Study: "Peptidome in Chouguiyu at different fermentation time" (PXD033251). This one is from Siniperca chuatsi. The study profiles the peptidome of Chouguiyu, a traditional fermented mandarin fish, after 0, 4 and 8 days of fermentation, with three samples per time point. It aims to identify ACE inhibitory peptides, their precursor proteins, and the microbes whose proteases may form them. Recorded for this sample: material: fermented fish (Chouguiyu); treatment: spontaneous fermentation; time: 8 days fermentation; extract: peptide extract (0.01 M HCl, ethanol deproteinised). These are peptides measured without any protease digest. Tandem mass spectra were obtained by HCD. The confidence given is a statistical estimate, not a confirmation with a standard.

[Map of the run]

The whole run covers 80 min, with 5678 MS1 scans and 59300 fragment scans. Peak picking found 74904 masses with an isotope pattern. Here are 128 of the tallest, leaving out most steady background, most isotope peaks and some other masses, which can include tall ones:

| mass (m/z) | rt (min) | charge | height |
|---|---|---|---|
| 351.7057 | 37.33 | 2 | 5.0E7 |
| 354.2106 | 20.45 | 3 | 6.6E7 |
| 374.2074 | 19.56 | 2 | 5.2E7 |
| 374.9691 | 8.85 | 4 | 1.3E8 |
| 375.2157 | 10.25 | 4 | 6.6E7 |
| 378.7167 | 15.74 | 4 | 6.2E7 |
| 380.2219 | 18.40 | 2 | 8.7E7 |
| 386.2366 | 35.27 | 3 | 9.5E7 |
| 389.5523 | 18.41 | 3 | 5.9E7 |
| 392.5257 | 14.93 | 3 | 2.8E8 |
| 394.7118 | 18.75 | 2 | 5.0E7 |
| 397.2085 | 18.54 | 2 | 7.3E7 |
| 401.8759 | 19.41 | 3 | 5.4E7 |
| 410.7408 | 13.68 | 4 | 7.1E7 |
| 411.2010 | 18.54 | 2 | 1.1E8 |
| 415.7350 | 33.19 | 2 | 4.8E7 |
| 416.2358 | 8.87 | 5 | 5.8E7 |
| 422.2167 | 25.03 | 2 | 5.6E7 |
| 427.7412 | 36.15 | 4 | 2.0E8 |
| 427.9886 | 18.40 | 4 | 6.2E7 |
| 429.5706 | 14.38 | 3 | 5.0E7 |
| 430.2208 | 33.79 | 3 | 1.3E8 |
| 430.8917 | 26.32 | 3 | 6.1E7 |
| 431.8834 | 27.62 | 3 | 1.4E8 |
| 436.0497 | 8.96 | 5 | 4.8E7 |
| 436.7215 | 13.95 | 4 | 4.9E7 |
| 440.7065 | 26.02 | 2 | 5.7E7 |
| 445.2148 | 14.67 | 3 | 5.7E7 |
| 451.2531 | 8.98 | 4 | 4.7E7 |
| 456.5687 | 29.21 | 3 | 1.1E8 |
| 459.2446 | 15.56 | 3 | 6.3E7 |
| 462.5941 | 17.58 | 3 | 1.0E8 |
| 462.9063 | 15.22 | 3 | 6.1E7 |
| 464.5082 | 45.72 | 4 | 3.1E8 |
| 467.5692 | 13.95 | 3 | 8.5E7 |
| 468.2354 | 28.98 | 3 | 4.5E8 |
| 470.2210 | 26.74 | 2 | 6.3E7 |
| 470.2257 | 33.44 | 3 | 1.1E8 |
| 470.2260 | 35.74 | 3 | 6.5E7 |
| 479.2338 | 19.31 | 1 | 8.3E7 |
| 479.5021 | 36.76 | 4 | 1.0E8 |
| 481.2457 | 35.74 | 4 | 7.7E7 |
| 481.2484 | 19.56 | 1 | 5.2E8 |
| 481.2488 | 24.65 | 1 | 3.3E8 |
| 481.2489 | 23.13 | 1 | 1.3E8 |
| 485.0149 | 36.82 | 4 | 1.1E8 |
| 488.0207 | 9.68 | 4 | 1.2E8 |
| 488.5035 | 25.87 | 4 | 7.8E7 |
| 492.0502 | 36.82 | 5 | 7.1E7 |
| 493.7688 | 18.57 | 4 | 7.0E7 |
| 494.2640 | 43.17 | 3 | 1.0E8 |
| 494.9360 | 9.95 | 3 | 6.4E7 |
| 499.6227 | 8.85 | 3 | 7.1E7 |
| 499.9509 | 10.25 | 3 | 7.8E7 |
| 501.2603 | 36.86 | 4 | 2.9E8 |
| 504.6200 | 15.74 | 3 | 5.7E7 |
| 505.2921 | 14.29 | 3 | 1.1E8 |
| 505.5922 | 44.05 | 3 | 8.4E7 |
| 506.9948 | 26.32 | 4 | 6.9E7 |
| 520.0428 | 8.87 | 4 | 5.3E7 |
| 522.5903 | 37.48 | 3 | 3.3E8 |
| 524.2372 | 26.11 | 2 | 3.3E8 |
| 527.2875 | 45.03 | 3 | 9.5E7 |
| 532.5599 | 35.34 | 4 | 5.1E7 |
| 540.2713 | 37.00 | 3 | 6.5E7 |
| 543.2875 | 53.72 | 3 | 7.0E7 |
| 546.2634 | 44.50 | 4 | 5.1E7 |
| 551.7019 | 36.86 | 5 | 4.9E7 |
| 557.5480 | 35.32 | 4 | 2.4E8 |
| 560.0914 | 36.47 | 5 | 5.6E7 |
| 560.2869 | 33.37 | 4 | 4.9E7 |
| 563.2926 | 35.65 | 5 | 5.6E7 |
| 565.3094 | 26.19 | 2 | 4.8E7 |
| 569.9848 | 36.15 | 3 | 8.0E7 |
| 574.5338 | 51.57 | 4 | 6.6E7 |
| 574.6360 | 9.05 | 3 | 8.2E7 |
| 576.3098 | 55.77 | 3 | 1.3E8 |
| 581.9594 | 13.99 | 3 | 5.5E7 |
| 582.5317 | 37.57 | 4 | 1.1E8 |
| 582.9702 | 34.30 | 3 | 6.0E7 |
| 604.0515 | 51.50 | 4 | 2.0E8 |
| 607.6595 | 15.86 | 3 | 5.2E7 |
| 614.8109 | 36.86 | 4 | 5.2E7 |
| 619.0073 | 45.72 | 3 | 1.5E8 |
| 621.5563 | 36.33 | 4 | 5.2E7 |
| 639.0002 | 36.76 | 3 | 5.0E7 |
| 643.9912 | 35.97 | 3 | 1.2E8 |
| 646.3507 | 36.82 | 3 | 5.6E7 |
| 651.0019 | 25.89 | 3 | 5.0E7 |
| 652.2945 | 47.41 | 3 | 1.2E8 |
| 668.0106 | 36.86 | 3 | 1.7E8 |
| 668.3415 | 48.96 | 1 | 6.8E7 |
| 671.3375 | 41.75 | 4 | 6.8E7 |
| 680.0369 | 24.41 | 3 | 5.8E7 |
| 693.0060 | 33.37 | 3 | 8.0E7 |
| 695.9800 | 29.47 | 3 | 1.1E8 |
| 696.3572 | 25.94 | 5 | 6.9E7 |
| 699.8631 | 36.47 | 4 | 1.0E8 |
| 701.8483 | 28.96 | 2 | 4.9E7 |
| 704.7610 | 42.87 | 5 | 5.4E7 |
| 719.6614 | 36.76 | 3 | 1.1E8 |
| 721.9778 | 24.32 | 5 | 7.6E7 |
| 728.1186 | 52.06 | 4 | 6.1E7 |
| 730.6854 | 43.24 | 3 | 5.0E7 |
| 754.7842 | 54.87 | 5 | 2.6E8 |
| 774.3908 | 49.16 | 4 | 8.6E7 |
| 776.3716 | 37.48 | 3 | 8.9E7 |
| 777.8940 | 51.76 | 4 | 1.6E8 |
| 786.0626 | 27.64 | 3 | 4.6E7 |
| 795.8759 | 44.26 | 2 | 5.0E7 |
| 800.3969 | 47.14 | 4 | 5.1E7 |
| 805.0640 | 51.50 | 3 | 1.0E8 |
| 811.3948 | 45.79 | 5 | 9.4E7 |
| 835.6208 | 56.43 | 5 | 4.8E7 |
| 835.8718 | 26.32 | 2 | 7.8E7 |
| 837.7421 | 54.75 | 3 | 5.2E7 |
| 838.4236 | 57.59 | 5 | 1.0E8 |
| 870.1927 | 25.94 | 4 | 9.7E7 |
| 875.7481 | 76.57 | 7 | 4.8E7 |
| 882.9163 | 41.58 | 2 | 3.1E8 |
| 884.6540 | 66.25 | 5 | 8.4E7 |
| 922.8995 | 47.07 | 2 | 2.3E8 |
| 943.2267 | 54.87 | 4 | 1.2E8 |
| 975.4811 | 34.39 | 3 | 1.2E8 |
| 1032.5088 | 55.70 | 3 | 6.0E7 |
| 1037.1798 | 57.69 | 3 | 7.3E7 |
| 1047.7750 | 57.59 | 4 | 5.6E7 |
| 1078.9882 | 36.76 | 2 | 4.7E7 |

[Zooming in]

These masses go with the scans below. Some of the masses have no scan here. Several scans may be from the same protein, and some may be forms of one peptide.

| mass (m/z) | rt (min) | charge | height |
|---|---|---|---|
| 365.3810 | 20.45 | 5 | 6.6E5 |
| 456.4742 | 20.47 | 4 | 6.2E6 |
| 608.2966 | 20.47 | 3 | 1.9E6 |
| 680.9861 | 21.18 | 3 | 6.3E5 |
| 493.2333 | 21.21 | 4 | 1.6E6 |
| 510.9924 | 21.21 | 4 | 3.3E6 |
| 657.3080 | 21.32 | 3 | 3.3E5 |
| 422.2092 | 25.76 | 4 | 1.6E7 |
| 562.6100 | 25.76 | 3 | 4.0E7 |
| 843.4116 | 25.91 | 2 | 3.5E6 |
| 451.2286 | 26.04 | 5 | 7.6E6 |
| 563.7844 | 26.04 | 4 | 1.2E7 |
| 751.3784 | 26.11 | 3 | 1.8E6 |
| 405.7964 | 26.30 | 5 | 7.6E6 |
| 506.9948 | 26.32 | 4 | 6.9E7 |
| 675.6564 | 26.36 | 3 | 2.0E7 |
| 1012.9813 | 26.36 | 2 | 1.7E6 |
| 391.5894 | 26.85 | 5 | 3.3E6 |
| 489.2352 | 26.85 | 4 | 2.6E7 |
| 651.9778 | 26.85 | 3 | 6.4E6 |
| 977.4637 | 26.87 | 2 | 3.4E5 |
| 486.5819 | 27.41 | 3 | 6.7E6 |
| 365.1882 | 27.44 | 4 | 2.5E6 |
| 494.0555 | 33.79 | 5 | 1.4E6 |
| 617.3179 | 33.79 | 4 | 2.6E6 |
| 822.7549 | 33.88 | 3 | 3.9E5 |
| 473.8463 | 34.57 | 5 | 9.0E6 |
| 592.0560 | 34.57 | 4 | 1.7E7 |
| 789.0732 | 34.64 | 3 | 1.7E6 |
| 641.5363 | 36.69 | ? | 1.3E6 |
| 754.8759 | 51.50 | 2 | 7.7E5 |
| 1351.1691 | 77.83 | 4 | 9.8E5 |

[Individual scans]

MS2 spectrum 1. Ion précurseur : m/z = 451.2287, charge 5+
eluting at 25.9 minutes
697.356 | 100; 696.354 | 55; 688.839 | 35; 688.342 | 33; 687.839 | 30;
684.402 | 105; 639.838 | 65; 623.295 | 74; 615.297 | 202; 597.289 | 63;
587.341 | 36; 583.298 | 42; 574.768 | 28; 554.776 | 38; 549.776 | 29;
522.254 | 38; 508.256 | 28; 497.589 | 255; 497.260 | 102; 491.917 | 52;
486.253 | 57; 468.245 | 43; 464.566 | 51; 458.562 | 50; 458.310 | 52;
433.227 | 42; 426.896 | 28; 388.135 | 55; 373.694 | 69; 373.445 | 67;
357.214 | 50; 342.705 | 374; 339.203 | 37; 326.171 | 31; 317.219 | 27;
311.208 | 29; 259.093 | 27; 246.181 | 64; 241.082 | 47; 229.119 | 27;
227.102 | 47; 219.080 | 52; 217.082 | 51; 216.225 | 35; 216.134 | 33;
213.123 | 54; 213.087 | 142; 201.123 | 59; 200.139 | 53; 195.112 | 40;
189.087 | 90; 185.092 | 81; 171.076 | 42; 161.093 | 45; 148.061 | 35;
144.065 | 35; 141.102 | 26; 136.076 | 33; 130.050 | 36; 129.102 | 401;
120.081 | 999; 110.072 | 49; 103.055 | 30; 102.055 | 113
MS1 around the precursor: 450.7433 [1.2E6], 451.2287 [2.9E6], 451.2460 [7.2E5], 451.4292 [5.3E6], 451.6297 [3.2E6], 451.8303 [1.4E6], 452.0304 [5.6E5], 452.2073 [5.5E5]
Fragment ions: 102.055 (imm. E), 110.072 (imm. H), 120.081 (imm. F), 185.092 (internal PD-CO), 200.139 (internal AK), 201.123 (internal LS), 213.087 (internal PD), 216.134 (internal SK), 229.119 (internal VE), 241.082 (internal EE-H2O), 246.181 (y2), 259.093 (internal EE), 317.219 (y3), 326.171 (internal PDL), 339.203 (b3-H2O), 357.214 (b3), 388.135 (internal EEE), 426.896 (y11+++), 468.245 (b4-H2O), 486.253 (b4), 497.589 (y13+++), 583.298 (y10++), 597.289 (b5-H2O), 615.297 (b5), 639.838 (y11++), 688.342 (y12-H2O++), 688.839 (y12-NH3++), 697.356 (y12++)
Assignment: KVEEEFPDLSKHNNHMAKV
Est. probability: 99%
Alternative assignments: none close
Source protein: creatine kinase (C7ASM1, Siniperca chuatsi)

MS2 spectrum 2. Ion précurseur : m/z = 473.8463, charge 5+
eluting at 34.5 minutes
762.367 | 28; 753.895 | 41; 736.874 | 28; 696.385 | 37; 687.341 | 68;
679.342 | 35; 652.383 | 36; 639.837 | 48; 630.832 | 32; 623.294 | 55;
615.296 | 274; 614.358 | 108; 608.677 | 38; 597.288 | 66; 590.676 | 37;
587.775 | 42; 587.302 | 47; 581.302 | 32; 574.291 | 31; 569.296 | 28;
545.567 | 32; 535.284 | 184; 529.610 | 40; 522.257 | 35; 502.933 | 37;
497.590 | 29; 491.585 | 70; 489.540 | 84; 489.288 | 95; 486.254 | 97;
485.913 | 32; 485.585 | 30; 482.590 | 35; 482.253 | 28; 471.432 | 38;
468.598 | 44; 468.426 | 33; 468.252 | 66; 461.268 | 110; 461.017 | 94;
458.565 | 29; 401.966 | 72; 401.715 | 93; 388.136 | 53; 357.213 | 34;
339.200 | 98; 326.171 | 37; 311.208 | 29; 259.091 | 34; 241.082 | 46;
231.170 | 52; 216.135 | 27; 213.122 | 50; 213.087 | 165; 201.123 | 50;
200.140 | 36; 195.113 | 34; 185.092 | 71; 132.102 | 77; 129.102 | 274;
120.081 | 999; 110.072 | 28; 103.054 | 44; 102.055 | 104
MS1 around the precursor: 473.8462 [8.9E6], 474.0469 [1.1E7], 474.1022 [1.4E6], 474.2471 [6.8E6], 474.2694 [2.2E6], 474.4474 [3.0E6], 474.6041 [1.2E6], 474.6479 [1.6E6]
Against scan 1, this peptide measures about 113.09 Da heavier. Recurring here: scan 1's b3, b4 and b5. Moved by the same mass, divided by the ion's charge: scan 1's y10++ to 639.837 (y11++ here), y11++ to 696.385 (y12++ here), y12++ to 753.895 (y13++ here), y13+++ to 535.284 (y14+++ here).
Fragment ions: 102.055 (imm. E), 110.072 (imm. H), 120.081 (imm. F), 132.102 (y1), 185.092 (internal PD-CO), 200.140 (internal AK), 201.123 (internal LS), 213.087 (internal PD), 216.135 (internal SK), 231.170 (y2), 241.082 (internal EE-H2O), 259.091 (internal EE), 326.171 (internal PDL), 339.200 (b3-H2O), 357.213 (b3), 388.136 (internal EEE), 486.254 (b4), 502.933 (y13+++), 535.284 (y14+++), 587.302 (a5), 597.288 (b5-H2O), 615.296 (b5), 630.832 (y11-H2O++), 639.837 (y11++), 696.385 (y12++), 753.895 (y13++), 762.367 (b6)
Assignment: KVEEEFPDLSKHNNHMAKVL
Est. probability: 99%
Alternative assignments: none close
Source protein: creatine kinase (C7ASM1, Siniperca chuatsi)

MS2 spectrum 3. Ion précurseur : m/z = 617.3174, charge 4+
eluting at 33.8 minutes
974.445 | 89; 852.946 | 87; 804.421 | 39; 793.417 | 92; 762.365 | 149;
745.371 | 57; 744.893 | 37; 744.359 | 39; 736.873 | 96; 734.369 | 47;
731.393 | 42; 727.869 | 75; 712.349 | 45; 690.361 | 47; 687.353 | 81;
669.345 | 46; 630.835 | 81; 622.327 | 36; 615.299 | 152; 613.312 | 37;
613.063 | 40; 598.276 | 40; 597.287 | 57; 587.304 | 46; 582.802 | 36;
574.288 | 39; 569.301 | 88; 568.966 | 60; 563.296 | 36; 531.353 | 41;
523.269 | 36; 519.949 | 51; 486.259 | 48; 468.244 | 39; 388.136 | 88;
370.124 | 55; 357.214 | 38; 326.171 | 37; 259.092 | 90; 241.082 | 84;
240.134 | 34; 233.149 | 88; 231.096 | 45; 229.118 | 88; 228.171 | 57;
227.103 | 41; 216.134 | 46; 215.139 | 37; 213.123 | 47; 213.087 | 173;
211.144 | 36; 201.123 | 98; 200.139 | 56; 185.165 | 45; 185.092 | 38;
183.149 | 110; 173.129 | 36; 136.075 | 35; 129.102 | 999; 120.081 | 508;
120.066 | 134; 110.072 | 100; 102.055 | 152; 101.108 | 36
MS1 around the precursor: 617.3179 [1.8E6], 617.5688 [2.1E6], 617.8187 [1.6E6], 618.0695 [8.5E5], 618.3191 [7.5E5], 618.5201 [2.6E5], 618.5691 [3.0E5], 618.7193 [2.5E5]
Relative to scan 2, this peptide measures about 101.05 Da heavier. Shared peaks include that scan's b3, b4, b5 and b6. Shifted by that mass, divided by the ion's charge: that scan's y1 to 233.149 (y2 here), y11++ to 690.361 (y12++ here), y13++ to 804.421 (y14++ here), y14+++ to 568.966 (y15+++ here).
Fragment ions: 101.108 (a1), 102.055 (y1-H2O), 110.072 (imm. H), 120.066 (y1), 120.081 (imm. F), 173.129 (internal LS-CO), 185.092 (internal PD-CO), 200.139 (internal AK), 201.123 (internal LS), 211.144 (b2-NH3), 213.087 (internal PD), 215.139 (y2-H2O), 216.134 (internal SK), 228.171 (b2), 229.118 (internal VE), 231.096 (internal EE-CO), 233.149 (y2), 241.082 (internal EE-H2O), 259.092 (internal EE), 326.171 (internal PDL), 357.214 (b3), 370.124 (internal EEE-H2O), 388.136 (internal EEE), 468.244 (b4-H2O), 486.259 (b4), 531.353 (y5), 568.966 (y15+++), 569.301 (y15+++ isotope), 574.288 (y10-NH3++), 582.802 (y10++), 587.304 (a5), 597.287 (b5-H2O), 598.276 (b5-NH3), 613.063 (precursor-NH3++++), 613.312 (precursor-NH3++++ isotope), 615.299 (b5), 690.361 (y12++), 712.349 (b18+++), 734.369 (a6), 744.359 (b6-H2O), 745.371 (b19+++), 762.365 (b6), 804.421 (y14++), 852.946 (y15++), 974.445 (b8)
Assignment: KVEEEFPDLSKHNNHMAKVLT
Est. probability: 99%
Alternative assignments: none close
Source protein: creatine kinase (C7ASM1, Siniperca chuatsi)

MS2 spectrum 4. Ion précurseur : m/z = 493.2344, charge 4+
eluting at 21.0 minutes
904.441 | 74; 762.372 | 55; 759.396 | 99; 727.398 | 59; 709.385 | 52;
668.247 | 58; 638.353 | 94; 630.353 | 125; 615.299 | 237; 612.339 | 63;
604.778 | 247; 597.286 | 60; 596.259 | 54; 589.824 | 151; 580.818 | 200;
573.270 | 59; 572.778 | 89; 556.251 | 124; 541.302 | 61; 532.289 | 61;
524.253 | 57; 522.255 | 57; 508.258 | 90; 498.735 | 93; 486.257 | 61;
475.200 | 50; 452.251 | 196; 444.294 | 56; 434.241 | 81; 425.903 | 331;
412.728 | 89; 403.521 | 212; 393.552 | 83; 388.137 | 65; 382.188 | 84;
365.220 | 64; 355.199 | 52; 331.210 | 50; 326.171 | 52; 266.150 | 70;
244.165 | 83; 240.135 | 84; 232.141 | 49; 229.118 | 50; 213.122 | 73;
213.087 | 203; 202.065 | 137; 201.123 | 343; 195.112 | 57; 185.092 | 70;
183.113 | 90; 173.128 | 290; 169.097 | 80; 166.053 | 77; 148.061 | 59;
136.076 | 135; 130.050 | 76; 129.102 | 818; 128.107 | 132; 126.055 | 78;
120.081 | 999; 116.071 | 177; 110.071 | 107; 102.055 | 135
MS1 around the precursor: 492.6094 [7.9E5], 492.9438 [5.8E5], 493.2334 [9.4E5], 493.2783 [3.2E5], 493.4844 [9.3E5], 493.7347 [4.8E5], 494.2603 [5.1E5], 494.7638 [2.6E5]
Relative to scan 1, this peptide measures about 282.20 Da lighter. The peaks in common include scan 1's b4 and b5. Moved by the same mass, divided by the ion's charge: that scan's y11++ to 498.735 (y8++ here), y12++ to 556.251 (y9++ here), y13+++ to 403.521 (y10+++ here).
Fragment ions: 102.055 (imm. E), 110.071 (imm. H), 120.081 (imm. F), 166.053 (y1), 326.171 (internal PDL), 388.137 (internal EEE), 403.521 (y10+++), 486.257 (b4), 498.735 (y8++), 524.253 (y9-CH4SO++), 541.302 (internal PDLSK), 556.251 (y9++), 572.778 (y10-CH4SO++), 596.259 (y10-NH3++), 597.286 (b5-H2O), 604.778 (y10++), 615.299 (b5), 762.372 (b6)
Assignment: KVEEEFPDLSKHNNHM[Oxidation]
Est. probability: 90%
Alternative assignments: none close
Source protein: creatine kinase (C7ASM1, Siniperca chuatsi)

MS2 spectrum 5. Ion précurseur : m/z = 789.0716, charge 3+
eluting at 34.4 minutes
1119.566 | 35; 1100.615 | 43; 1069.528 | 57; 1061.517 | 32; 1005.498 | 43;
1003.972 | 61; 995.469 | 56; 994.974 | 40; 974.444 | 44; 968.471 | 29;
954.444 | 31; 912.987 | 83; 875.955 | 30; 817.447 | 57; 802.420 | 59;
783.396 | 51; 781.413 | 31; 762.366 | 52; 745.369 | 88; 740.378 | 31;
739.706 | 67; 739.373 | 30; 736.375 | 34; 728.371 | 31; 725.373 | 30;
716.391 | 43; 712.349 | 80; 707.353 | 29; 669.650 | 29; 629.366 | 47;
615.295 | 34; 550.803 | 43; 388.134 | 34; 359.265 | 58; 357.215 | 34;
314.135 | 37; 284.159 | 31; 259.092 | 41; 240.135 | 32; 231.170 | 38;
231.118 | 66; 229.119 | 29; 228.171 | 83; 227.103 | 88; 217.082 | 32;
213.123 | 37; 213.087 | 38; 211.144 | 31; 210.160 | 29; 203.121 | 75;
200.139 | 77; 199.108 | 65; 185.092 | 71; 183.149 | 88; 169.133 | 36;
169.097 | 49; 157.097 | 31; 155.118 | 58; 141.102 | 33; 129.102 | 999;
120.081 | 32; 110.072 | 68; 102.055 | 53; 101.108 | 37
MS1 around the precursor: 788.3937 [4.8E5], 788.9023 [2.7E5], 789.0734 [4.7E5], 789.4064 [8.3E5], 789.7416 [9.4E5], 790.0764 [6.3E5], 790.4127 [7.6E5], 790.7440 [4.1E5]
The same neutral mass as scan 2, in a different charge state and at about the same time. The peaks in common include that scan's b3, b5, b6 and y2.
Fragment ions: 101.108 (a1), 102.055 (imm. E), 110.072 (imm. H), 120.081 (imm. F), 210.160 (b2-H2O), 211.144 (b2-NH3), 228.171 (b2), 231.170 (y2), 357.215 (b3), 359.265 (y3), 388.134 (internal EEE), 615.295 (b5), 762.366 (b6), 783.396 (precursor-NH3+++), 802.420 (y14++), 875.955 (y15++), 974.444 (b8), 994.974 (b17-H2O++), 995.469 (b17-NH3++), 1003.972 (b17++), 1069.528 (y18++)
Assignment: KVEEEFPDLSKHNNHMAKVL
Est. probability: 90%
Alternative assignments: none close
Source protein: creatine kinase (C7ASM1, Siniperca chuatsi)

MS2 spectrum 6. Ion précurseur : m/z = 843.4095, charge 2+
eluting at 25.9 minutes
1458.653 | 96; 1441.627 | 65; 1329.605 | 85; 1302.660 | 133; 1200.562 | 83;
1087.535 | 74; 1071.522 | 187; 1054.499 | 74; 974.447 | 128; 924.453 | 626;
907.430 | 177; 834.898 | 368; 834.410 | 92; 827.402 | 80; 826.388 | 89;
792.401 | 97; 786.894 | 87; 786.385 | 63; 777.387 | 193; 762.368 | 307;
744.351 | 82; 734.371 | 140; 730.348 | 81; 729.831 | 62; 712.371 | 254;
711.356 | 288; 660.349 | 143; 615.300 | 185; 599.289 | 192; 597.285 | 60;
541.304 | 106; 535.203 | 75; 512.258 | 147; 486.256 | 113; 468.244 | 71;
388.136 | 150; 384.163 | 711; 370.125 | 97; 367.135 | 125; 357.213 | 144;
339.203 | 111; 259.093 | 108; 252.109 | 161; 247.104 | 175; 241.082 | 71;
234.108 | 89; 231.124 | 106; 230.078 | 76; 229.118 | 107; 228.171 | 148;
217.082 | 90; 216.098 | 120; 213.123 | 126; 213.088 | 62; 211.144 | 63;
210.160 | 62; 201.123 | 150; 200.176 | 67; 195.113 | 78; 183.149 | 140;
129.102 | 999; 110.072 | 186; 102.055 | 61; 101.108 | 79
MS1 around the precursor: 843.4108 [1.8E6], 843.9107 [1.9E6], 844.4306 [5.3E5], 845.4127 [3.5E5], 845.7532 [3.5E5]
Relative to scan 1, this peptide measures about 566.30 Da lighter. The peaks in common include scan 1's b3, b4 and b5.
Fragment ions: 101.108 (a1), 102.055 (imm. E), 110.072 (imm. H), 200.176 (a2), 201.123 (internal LS), 210.160 (b2-H2O), 211.144 (b2-NH3), 213.088 (internal PD), 228.171 (b2), 229.118 (internal VE), 230.078 (y2-NH3), 241.082 (internal EE-H2O), 247.104 (y2), 252.109 (internal HN), 259.093 (internal EE), 339.203 (b3-H2O), 357.213 (b3), 367.135 (y3-NH3), 370.125 (internal EEE-H2O), 384.163 (y3), 388.136 (internal EEE), 468.244 (b4-H2O), 486.256 (b4), 512.258 (y4), 535.203 (internal EEEF), 597.285 (b5-H2O), 599.289 (y5), 615.300 (b5), 711.356 (b12-H2O++), 712.371 (y6), 729.831 (y12++), 734.371 (a6), 744.351 (b6-H2O), 762.368 (b6), 777.387 (b13++), 827.402 (y7), 834.410 (precursor-H2O++), 834.898 (precursor-NH3++), 907.430 (y8-NH3), 924.453 (y8), 974.447 (b8), 1054.499 (y9-NH3), 1071.522 (y9), 1087.535 (b9), 1200.562 (y10), 1302.660 (b11), 1329.605 (y11), 1441.627 (y12-NH3), 1458.653 (y12)
Assignment: KVEEEFPDLSKHNN
Est. probability: 99%
Alternative assignments: none close
Source protein: creatine kinase (C7ASM1, Siniperca chuatsi)

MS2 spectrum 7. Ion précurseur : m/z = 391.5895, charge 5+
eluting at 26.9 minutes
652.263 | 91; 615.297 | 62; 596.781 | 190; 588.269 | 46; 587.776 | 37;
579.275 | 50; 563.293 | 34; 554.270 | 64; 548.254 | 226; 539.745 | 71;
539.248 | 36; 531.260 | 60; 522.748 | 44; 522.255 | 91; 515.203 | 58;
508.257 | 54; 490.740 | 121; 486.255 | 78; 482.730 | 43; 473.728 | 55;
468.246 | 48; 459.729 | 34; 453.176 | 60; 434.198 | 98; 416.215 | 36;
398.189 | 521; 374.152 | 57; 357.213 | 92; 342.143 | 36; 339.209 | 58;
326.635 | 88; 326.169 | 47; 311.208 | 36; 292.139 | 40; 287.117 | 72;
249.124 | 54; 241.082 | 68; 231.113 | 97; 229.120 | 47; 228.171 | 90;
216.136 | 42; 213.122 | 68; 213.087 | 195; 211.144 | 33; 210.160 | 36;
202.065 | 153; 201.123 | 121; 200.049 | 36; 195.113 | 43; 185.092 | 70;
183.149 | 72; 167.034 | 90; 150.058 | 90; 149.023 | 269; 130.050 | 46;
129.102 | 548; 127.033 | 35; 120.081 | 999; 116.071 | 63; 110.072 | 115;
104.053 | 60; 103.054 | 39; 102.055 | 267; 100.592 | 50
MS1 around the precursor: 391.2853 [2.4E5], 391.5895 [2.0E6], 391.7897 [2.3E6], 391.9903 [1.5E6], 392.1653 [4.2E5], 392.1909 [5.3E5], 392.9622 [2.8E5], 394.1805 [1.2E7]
Against scan 4, the neutral mass is about 16.00 Da lighter. Shared peaks include that scan's b4 and b5. Moved by the same mass, divided by the ion's charge: scan 4's y1 to 150.058, y8++ to 490.740, y9++ to 548.254, y10++ to 596.781, y10+++ to 398.189.
Fragment ions: 102.055 (imm. E), 104.053 (imm. M), 110.072 (imm. H), 120.081 (imm. F), 150.058 (y1), 185.092 (internal PD-CO), 201.123 (internal LS), 210.160 (b2-H2O), 211.144 (b2-NH3), 213.087 (internal PD), 216.136 (internal SK), 228.171 (b2), 229.120 (internal VE), 287.117 (y2), 326.169 (internal PDL), 326.635 (y5++), 357.213 (b3), 398.189 (y10+++), 434.198 (y7++), 468.246 (b4-H2O), 486.255 (b4), 490.740 (y8++), 515.203 (y4), 539.248 (y9-H2O++), 539.745 (y9-NH3++), 548.254 (y9++), 579.275 (b10-NH3++), 588.269 (y10-NH3++), 596.781 (y10++), 615.297 (b5), 652.263 (y5)
Assignment: KVEEEFPDLSKHNNHM
Est. probability: 99%
Alternative assignments: none close
Source protein: creatine kinase (C7ASM1, Siniperca chuatsi)

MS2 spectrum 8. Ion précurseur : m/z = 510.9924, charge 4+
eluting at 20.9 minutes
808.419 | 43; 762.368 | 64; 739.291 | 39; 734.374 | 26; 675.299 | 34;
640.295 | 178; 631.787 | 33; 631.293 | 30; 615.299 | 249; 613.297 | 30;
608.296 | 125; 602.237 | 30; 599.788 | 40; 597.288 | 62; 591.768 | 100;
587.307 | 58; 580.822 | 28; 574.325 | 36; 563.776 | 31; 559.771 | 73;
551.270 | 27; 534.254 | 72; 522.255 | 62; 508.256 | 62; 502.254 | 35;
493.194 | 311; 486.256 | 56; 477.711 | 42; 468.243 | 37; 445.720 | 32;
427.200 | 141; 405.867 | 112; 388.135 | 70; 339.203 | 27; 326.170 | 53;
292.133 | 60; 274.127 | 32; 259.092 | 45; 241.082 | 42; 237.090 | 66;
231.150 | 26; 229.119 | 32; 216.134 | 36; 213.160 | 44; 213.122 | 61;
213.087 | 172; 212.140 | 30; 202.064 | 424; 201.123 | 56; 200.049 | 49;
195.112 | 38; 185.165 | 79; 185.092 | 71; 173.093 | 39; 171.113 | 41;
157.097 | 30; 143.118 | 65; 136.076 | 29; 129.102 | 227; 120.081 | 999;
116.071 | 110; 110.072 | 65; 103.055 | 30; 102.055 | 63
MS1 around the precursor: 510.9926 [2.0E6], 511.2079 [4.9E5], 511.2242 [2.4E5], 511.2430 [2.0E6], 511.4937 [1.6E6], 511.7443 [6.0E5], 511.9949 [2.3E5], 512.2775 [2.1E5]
Against scan 4, the neutral mass is about 71.03 Da heavier. Recurring here: that scan's b4, b5 and b6. Moved by the same mass, divided by the ion's charge: scan 4's y1 to 237.090 (y2 here), y8++ to 534.254 (y9++ here), y9++ to 591.768 (y10++ here), y10++ to 640.295 (y11++ here), y10+++ to 427.200 (y11+++ here).
Fragment ions: 102.055 (imm. E), 110.072 (imm. H), 120.081 (imm. F), 173.093 (y2-CH4SO), 185.092 (internal PD-CO), 201.123 (internal LS), 213.087 (internal PD), 216.134 (internal SK), 229.119 (internal VE), 237.090 (y2), 241.082 (internal EE-H2O), 259.092 (internal EE), 326.170 (internal PDL), 339.203 (b3-H2O), 388.135 (internal EEE), 427.200 (y11+++), 468.243 (b4-H2O), 477.711 (y8++), 486.256 (b4), 502.254 (y9-CH4SO++), 534.254 (y9++), 559.771 (y10-CH4SO++), 587.307 (a5), 591.768 (y10++), 597.288 (b5-H2O), 602.237 (y5), 608.296 (y11-CH4SO++), 615.299 (b5), 631.293 (y11-H2O++), 631.787 (y11-NH3++), 640.295 (y11++), 675.299 (y6-CH4SO), 734.374 (a6), 739.291 (y6), 762.368 (b6)
Assignment: KVEEEFPDLSKHNNHM[Oxidation]A
Est. probability: 99%
Alternative assignments: none close
Source protein: creatine kinase (C7ASM1, Siniperca chuatsi)

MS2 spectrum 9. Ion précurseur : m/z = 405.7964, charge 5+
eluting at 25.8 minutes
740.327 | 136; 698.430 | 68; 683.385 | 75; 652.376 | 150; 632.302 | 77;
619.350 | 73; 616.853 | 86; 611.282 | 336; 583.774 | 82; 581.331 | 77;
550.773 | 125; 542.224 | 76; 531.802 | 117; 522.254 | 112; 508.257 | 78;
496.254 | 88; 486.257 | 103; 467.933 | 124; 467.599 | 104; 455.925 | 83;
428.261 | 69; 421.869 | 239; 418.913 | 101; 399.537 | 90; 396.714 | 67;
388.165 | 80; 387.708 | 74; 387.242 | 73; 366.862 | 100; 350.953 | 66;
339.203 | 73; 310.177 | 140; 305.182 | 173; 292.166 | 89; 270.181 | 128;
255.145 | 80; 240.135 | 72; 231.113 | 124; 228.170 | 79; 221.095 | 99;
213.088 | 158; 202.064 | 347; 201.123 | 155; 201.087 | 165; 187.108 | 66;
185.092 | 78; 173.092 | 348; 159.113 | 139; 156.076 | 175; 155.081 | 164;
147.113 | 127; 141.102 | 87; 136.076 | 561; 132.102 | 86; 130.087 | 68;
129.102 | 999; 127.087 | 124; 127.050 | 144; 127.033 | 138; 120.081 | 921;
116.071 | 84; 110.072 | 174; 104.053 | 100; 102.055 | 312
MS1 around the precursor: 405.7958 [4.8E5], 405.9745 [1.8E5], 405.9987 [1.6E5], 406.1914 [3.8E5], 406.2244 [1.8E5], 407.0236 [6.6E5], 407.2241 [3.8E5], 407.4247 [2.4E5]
Compared with scan 8, the neutral mass is about 15.99 Da lighter. Shared peaks include scan 8's b4. Shifted by that mass, divided by the ion's charge: scan 8's y2 to 221.095, y10++ to 583.774, y11++ to 632.302, y11+++ to 421.869.
Fragment ions: 102.055 (imm. E), 104.053 (imm. M), 110.072 (imm. H), 120.081 (imm. F), 221.095 (y2), 228.170 (b2), 339.203 (b3-H2O), 421.869 (y11+++), 486.257 (b4), 583.774 (y10++), 632.302 (y11++)
Assignment: KVEEEFPDLSKHNNHMA
Est. probability: 90%
Alternative assignments: none close
Source protein: creatine kinase (C7ASM1, Siniperca chuatsi)

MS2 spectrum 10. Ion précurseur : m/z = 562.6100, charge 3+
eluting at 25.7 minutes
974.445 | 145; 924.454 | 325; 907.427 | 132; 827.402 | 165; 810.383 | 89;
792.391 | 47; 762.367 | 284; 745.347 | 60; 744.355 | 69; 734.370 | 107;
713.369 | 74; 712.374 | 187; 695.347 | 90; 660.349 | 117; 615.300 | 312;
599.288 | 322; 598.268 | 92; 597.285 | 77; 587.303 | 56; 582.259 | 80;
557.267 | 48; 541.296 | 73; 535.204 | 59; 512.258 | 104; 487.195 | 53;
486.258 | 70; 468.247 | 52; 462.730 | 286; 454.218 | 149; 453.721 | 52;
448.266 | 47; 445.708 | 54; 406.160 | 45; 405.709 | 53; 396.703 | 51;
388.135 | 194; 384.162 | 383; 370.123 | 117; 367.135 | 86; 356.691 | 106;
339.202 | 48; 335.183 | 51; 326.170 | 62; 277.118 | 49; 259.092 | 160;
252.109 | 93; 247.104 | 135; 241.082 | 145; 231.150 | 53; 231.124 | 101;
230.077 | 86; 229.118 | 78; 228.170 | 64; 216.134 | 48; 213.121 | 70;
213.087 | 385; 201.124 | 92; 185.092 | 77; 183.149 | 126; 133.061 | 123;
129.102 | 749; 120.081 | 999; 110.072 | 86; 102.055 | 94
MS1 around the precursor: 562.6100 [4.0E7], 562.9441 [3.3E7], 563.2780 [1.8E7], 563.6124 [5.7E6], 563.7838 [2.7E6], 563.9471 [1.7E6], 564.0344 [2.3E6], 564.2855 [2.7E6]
The same neutral mass as scan 6, in a different charge state and at about the same time. The peaks in common include scan 6's b8, y2, y3, y4, y5, y6, y7 and y8.
Fragment ions: 102.055 (imm. E), 110.072 (imm. H), 120.081 (imm. F), 133.061 (y1), 185.092 (internal PD-CO), 201.124 (internal LS), 213.087 (internal PD), 216.134 (internal SK), 228.170 (b2), 229.118 (internal VE), 230.077 (y2-NH3), 241.082 (internal EE-H2O), 247.104 (y2), 252.109 (internal HN), 259.092 (internal EE), 277.118 (internal EF), 326.170 (internal PDL), 339.202 (b3-H2O), 356.691 (y6++), 367.135 (y3-NH3), 370.123 (internal EEE-H2O), 384.162 (y3), 388.135 (internal EEE), 406.160 (internal EEF), 453.721 (y8-H2O++), 454.218 (y8-NH3++), 462.730 (y8++), 468.247 (b4-H2O), 486.258 (b4), 512.258 (y4), 535.204 (internal EEEF), 541.296 (internal PDLSK), 582.259 (y5-NH3), 587.303 (a5), 597.285 (b5-H2O), 598.268 (b5-NH3), 599.288 (y5), 615.300 (b5), 695.347 (y6-NH3), 712.374 (y6), 734.370 (a6), 744.355 (b6-H2O), 745.347 (b6-NH3), 762.367 (b6), 827.402 (y7), 907.427 (y8-NH3), 924.454 (y8), 974.445 (b8)
Assignment: KVEEEFPDLSKHNN
Est. probability: 99%
Alternative assignments: none close
Source protein: creatine kinase (C7ASM1, Siniperca chuatsi)

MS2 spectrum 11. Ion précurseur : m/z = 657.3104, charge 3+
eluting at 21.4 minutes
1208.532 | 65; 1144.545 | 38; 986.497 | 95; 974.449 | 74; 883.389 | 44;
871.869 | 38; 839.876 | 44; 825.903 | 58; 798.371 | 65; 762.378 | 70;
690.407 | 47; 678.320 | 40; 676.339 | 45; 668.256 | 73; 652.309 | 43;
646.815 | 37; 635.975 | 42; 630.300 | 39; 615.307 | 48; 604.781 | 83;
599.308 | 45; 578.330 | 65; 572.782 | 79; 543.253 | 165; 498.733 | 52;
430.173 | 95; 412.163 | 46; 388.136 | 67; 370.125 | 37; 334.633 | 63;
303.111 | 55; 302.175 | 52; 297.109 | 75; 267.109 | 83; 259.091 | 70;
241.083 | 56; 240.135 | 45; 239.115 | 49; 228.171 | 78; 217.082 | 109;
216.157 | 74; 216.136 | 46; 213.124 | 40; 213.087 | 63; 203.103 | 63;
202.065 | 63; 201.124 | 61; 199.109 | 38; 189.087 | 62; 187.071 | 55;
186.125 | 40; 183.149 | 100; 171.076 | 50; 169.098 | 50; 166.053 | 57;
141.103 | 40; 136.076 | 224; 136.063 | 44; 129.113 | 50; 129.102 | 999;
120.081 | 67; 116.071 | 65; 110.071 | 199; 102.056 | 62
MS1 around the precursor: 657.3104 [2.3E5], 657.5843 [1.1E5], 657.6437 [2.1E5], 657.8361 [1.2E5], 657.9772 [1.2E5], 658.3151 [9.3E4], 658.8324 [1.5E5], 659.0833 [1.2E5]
Same neutral mass as scan 4, at another charge and at about the same time. Recurring here: scan 4's b5, b6, y1, y8++ and y10++.
Fragment ions: 102.056 (imm. E), 110.071 (imm. H), 120.081 (imm. F), 166.053 (y1), 228.171 (b2), 239.115 (y2-CH4SO), 303.111 (y2), 334.633 (y5++), 370.125 (internal EEE-H2O), 388.136 (internal EEE), 498.733 (y8++), 572.782 (y10-CH4SO++), 604.781 (y10++), 615.307 (b5), 635.975 (precursor-CH4SO+++), 668.256 (y5), 678.320 (y11++), 762.378 (b6), 825.903 (b14-NH3++), 839.876 (y14-CH4SO++), 871.869 (y14++), 883.389 (y7), 974.449 (b8), 1144.545 (y10-CH4SO), 1208.532 (y10)
Assignment: KVEEEFPDLSKHNNHM[Oxidation]
Est. probability: 99%
Alternative assignments: none close
Source protein: creatine kinase (C7ASM1, Siniperca chuatsi)

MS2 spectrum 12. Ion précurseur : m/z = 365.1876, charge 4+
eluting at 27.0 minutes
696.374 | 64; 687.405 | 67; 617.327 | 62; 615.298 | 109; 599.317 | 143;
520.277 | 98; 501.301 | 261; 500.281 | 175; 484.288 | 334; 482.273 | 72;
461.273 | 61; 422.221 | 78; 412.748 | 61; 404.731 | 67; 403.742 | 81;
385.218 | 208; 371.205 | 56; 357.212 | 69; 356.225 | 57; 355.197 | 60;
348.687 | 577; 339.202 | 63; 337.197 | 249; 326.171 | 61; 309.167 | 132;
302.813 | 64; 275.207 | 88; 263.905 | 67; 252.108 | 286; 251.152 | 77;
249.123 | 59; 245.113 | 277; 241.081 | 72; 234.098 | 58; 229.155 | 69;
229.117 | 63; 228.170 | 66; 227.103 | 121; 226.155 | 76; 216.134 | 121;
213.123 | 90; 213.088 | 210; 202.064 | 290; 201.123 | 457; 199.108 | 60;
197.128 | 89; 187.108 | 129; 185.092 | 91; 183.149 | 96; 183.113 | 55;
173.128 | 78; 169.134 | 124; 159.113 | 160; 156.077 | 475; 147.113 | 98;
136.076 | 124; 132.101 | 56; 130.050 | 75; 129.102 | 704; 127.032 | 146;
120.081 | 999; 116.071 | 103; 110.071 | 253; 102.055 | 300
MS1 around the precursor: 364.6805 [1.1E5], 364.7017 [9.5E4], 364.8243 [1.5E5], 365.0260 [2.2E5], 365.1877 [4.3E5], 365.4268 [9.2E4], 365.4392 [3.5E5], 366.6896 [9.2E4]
Against scan 6, this peptide measures about 228.08 Da lighter. Recurring here: scan 6's b2, b3 and b5. Moved by the same mass: that scan's y3 to 156.077 (y1 here), y5 to 371.205 (y3 here), y6 to 484.288 (y4 here), y7 to 599.317 (y5 here), y8 to 696.374 (y6 here).
Fragment ions: 102.055 (imm. E), 110.071 (imm. H), 120.081 (imm. F), 156.077 (y1), 228.170 (b2), 326.171 (internal PDL), 339.202 (b3-H2O), 348.687 (y6++), 357.212 (b3), 371.205 (y3), 422.221 (y7++), 484.288 (y4), 599.317 (y5), 615.298 (b5), 696.374 (y6)
Assignment: KVEEEFPDLSKH
Est. probability: 99%
Alternative assignments: none close
Source protein: creatine kinase (C7ASM1, Siniperca chuatsi)

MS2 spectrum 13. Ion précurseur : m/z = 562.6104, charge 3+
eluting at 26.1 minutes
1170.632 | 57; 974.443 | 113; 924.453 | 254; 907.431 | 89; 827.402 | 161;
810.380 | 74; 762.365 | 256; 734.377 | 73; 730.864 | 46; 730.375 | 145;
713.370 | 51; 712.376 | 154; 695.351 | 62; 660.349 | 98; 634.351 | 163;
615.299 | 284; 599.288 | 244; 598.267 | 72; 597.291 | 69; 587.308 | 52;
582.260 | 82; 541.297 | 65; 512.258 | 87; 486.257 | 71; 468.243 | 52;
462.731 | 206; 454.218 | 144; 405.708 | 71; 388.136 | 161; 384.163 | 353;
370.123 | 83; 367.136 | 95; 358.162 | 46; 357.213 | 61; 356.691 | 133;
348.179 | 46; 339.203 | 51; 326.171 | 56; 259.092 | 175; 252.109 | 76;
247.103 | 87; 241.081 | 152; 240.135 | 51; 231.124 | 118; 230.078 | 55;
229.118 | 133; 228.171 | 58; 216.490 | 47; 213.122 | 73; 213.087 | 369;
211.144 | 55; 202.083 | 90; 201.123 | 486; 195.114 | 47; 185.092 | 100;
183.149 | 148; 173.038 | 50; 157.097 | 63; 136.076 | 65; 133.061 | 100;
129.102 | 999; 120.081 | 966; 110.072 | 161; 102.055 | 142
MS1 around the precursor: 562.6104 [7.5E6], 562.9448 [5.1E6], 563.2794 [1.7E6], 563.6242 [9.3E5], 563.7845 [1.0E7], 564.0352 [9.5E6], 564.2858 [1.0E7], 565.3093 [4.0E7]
The same precursor as scan 10 and at about the same time. Shared peaks include scan 10's y3, y4, y5, y6, y6++, y7, y8 and y8++.
Fragment ions: 102.055 (imm. E), 110.072 (imm. H), 120.081 (imm. F), 133.061 (y1), 185.092 (internal PD-CO), 201.123 (internal LS), 211.144 (b2-NH3), 213.087 (internal PD), 228.171 (b2), 229.118 (internal VE), 230.078 (y2-NH3), 241.081 (internal EE-H2O), 247.103 (y2), 252.109 (internal HN), 259.092 (internal EE), 326.171 (internal PDL), 339.203 (b3-H2O), 348.179 (y6-NH3++), 356.691 (y6++), 357.213 (b3), 358.162 (internal VEE), 367.136 (y3-NH3), 370.123 (internal EEE-H2O), 384.163 (y3), 388.136 (internal EEE), 454.218 (y8-NH3++), 462.731 (y8++), 468.243 (b4-H2O), 486.257 (b4), 512.258 (y4), 541.297 (internal PDLSK), 582.260 (y5-NH3), 587.308 (a5), 597.291 (b5-H2O), 598.267 (b5-NH3), 599.288 (y5), 615.299 (b5), 695.351 (y6-NH3), 712.376 (y6), 734.377 (a6), 762.365 (b6), 810.380 (y7-NH3), 827.402 (y7), 907.431 (y8-NH3), 924.453 (y8), 974.443 (b8)
Assignment: KVEEEFPDLSKHNN
Est. probability: 99%
Alternative assignments: none close
Source protein: creatine kinase (C7ASM1, Siniperca chuatsi)

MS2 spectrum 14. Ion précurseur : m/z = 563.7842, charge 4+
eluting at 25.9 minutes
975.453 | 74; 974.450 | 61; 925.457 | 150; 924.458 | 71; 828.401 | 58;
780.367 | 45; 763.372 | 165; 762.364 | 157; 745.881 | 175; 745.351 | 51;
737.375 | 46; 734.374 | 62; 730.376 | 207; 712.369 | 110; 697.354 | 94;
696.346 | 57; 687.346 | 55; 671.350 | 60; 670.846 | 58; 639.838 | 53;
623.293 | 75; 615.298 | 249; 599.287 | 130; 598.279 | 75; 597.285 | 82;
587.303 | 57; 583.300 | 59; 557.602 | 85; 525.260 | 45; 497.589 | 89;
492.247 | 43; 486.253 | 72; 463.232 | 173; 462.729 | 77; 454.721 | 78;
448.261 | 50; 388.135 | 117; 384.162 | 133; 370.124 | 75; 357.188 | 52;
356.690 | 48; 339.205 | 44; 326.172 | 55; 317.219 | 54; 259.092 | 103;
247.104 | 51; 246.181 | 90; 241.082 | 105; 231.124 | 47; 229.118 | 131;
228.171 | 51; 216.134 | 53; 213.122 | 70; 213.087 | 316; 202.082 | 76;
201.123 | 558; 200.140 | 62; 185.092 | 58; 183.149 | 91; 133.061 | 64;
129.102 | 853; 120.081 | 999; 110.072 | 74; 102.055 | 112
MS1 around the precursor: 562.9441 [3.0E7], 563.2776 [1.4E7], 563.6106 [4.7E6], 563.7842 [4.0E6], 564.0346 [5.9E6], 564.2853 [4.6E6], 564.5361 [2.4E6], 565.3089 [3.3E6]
The same neutral mass as scan 1, in a different charge state and at about the same time. The peaks in common include scan 1's b4, b5, y2, y3, y10++, y11++, y12++ and y13+++.
Fragment ions: 102.055 (imm. E), 110.072 (imm. H), 120.081 (imm. F), 228.171 (b2), 246.181 (y2), 317.219 (y3), 326.172 (internal PDL), 339.205 (b3-H2O), 370.124 (internal EEE-H2O), 388.135 (internal EEE), 448.261 (y4), 486.253 (b4), 497.589 (y13+++), 583.300 (y10++), 587.303 (a5), 597.285 (b5-H2O), 598.279 (b5-NH3), 615.298 (b5), 639.838 (y11++), 697.354 (y12++), 734.374 (a6), 737.375 (y13-NH3++), 745.881 (y13++), 762.364 (b6), 974.450 (b8), 975.453 (b8 isotope)
Assignment: KVEEEFPDLSKHNNHMAKV
Est. probability: 99%
Alternative assignments: none close
Source protein: creatine kinase (C7ASM1, Siniperca chuatsi)

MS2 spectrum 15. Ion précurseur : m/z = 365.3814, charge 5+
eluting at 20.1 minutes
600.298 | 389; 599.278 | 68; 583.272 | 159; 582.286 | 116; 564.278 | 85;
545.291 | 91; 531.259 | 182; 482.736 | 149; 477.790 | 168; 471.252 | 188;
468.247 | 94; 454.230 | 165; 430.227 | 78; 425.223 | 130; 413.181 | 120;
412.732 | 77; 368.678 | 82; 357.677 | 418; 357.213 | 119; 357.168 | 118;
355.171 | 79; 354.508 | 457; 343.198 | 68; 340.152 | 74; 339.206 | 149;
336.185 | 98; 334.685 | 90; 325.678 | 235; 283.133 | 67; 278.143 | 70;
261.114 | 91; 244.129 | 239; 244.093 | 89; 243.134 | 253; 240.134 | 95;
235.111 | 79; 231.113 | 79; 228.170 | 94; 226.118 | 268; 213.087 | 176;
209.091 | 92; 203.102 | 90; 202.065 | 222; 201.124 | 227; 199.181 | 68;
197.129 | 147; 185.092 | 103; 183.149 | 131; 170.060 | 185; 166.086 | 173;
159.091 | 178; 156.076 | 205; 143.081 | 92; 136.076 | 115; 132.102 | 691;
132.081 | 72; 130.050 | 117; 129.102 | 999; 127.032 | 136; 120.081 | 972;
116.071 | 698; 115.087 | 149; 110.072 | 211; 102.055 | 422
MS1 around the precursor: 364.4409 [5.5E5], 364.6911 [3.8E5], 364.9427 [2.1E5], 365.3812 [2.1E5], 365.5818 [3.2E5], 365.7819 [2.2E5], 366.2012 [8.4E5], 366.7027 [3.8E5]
Relative to scan 7, the neutral mass is about 131.04 Da lighter. Shared peaks include scan 7's b2 and b3. Shifted by that mass, divided by the ion's charge: scan 7's y2 to 156.076 (y1 here), y5++ to 261.114 (y4++ here), y7++ to 368.678 (y6++ here), y8++ to 425.223 (y7++ here), y9++ to 482.736 (y8++ here).
Fragment ions: 102.055 (imm. E), 110.072 (imm. H), 120.081 (imm. F), 156.076 (y1), 228.170 (b2), 261.114 (y4++), 339.206 (b3-H2O), 354.508 (y9+++), 357.213 (b3), 368.678 (y6++), 425.223 (y7++), 468.247 (b4-H2O), 482.736 (y8++), 531.259 (y9++)
Assignment: KVEEEFPDLSKHNNH
Est. probability: 99%
Alternative assignments: none close
Source protein: creatine kinase (C7ASM1, Siniperca chuatsi)

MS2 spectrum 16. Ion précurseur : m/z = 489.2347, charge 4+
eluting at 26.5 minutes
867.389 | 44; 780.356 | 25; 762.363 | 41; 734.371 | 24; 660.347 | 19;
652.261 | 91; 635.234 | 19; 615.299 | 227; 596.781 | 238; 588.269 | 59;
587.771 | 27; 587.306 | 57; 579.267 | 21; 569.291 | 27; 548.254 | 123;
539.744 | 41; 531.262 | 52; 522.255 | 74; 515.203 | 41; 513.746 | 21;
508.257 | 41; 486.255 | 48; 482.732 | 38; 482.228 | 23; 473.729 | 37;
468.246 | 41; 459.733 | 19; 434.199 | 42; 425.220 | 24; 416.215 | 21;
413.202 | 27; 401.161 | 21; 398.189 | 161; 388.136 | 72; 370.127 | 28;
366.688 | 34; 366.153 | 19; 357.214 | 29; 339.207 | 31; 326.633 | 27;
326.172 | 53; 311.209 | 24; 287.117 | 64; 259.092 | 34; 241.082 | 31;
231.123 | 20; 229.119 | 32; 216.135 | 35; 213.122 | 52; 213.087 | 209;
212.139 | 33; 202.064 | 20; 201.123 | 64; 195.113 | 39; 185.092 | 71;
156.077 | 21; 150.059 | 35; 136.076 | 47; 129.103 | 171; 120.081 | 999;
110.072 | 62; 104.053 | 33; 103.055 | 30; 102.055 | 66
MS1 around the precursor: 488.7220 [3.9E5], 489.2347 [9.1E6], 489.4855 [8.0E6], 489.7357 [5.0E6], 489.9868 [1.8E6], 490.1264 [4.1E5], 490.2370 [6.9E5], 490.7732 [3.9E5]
Same neutral mass as scan 7, in a different charge state and at about the same time. The peaks in common include scan 7's y2, y4, y5, y5++, y7++, y9++, y10++ and y10+++.
Fragment ions: 102.055 (imm. E), 104.053 (imm. M), 110.072 (imm. H), 120.081 (imm. F), 150.059 (y1), 185.092 (internal PD-CO), 201.123 (internal LS), 213.087 (internal PD), 216.135 (internal SK), 229.119 (internal VE), 241.082 (internal EE-H2O), 259.092 (internal EE), 287.117 (y2), 326.172 (internal PDL), 326.633 (y5++), 339.207 (b3-H2O), 357.214 (b3), 366.153 (internal HNN), 370.127 (internal EEE-H2O), 388.136 (internal EEE), 398.189 (y10+++), 401.161 (y3), 413.202 (internal PDLS), 434.199 (y7++), 468.246 (b4-H2O), 482.228 (y8-NH3++), 486.255 (b4), 515.203 (y4), 539.744 (y9-NH3++), 548.254 (y9++), 579.267 (b10-NH3++), 587.306 (a5), 587.771 (y10-H2O++), 588.269 (y10-NH3++), 596.781 (y10++), 615.299 (b5), 635.234 (y5-NH3), 652.261 (y5), 734.371 (a6), 762.363 (b6), 780.356 (y6), 867.389 (y7)
Assignment: KVEEEFPDLSKHNNHM
Est. probability: 99%
Alternative assignments: none close
Source protein: creatine kinase (C7ASM1, Siniperca chuatsi)

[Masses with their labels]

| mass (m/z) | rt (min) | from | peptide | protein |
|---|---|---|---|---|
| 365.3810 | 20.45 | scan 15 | KVEEEFPDLSKHNNH | creatine kinase (C7ASM1) |
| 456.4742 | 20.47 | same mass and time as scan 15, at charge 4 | KVEEEFPDLSKHNNH | creatine kinase (C7ASM1) |
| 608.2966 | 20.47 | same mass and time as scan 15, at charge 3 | KVEEEFPDLSKHNNH | creatine kinase (C7ASM1) |
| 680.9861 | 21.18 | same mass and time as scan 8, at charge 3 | KVEEEFPDLSKHNNHM[Oxidation]A | creatine kinase (C7ASM1) |
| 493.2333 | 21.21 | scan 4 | KVEEEFPDLSKHNNHM[Oxidation] | creatine kinase (C7ASM1) |
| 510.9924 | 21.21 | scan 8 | KVEEEFPDLSKHNNHM[Oxidation]A | creatine kinase (C7ASM1) |
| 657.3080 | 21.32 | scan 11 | KVEEEFPDLSKHNNHM[Oxidation] | creatine kinase (C7ASM1) |
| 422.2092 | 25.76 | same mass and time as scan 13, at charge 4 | KVEEEFPDLSKHNN | creatine kinase (C7ASM1) |
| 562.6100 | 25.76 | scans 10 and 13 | KVEEEFPDLSKHNN | creatine kinase (C7ASM1) |
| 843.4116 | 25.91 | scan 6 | KVEEEFPDLSKHNN | creatine kinase (C7ASM1) |
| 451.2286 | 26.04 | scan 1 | KVEEEFPDLSKHNNHMAKV | creatine kinase (C7ASM1) |
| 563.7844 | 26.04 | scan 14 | KVEEEFPDLSKHNNHMAKV | creatine kinase (C7ASM1) |
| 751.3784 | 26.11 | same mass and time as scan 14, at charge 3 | KVEEEFPDLSKHNNHMAKV | creatine kinase (C7ASM1) |
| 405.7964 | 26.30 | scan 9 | KVEEEFPDLSKHNNHMA | creatine kinase (C7ASM1) |
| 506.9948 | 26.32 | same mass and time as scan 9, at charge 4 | KVEEEFPDLSKHNNHMA | creatine kinase (C7ASM1) |
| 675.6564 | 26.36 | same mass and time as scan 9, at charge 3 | KVEEEFPDLSKHNNHMA | creatine kinase (C7ASM1) |
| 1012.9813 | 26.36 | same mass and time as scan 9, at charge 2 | KVEEEFPDLSKHNNHMA | creatine kinase (C7ASM1) |
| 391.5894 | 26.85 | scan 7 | KVEEEFPDLSKHNNHM | creatine kinase (C7ASM1) |
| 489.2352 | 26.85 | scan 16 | KVEEEFPDLSKHNNHM | creatine kinase (C7ASM1) |
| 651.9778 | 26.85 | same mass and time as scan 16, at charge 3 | KVEEEFPDLSKHNNHM | creatine kinase (C7ASM1) |
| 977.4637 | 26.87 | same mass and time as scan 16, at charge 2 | KVEEEFPDLSKHNNHM | creatine kinase (C7ASM1) |
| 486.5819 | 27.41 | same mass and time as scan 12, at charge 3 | KVEEEFPDLSKH | creatine kinase (C7ASM1) |
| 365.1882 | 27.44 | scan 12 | KVEEEFPDLSKH | creatine kinase (C7ASM1) |
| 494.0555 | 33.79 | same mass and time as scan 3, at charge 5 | KVEEEFPDLSKHNNHMAKVLT | creatine kinase (C7ASM1) |
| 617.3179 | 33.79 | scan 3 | KVEEEFPDLSKHNNHMAKVLT | creatine kinase (C7ASM1) |
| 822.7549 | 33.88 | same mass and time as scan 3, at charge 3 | KVEEEFPDLSKHNNHMAKVLT | creatine kinase (C7ASM1) |
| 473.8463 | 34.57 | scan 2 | KVEEEFPDLSKHNNHMAKVL | creatine kinase (C7ASM1) |
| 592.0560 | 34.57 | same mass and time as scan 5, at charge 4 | KVEEEFPDLSKHNNHMAKVL | creatine kinase (C7ASM1) |
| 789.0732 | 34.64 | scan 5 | KVEEEFPDLSKHNNHMAKVL | creatine kinase (C7ASM1) |
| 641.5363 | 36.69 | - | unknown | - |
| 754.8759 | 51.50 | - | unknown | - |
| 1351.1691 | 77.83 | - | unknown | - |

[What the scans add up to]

- Scans 1, 2, 3, 4, 5, 6, 7, 8, 9, 10, 11, 12, 13, 14, 15 and 16: 8 peptides of creatine kinase (C7ASM1, Siniperca chuatsi). These scans cover residues 15-35 of its 381 residues.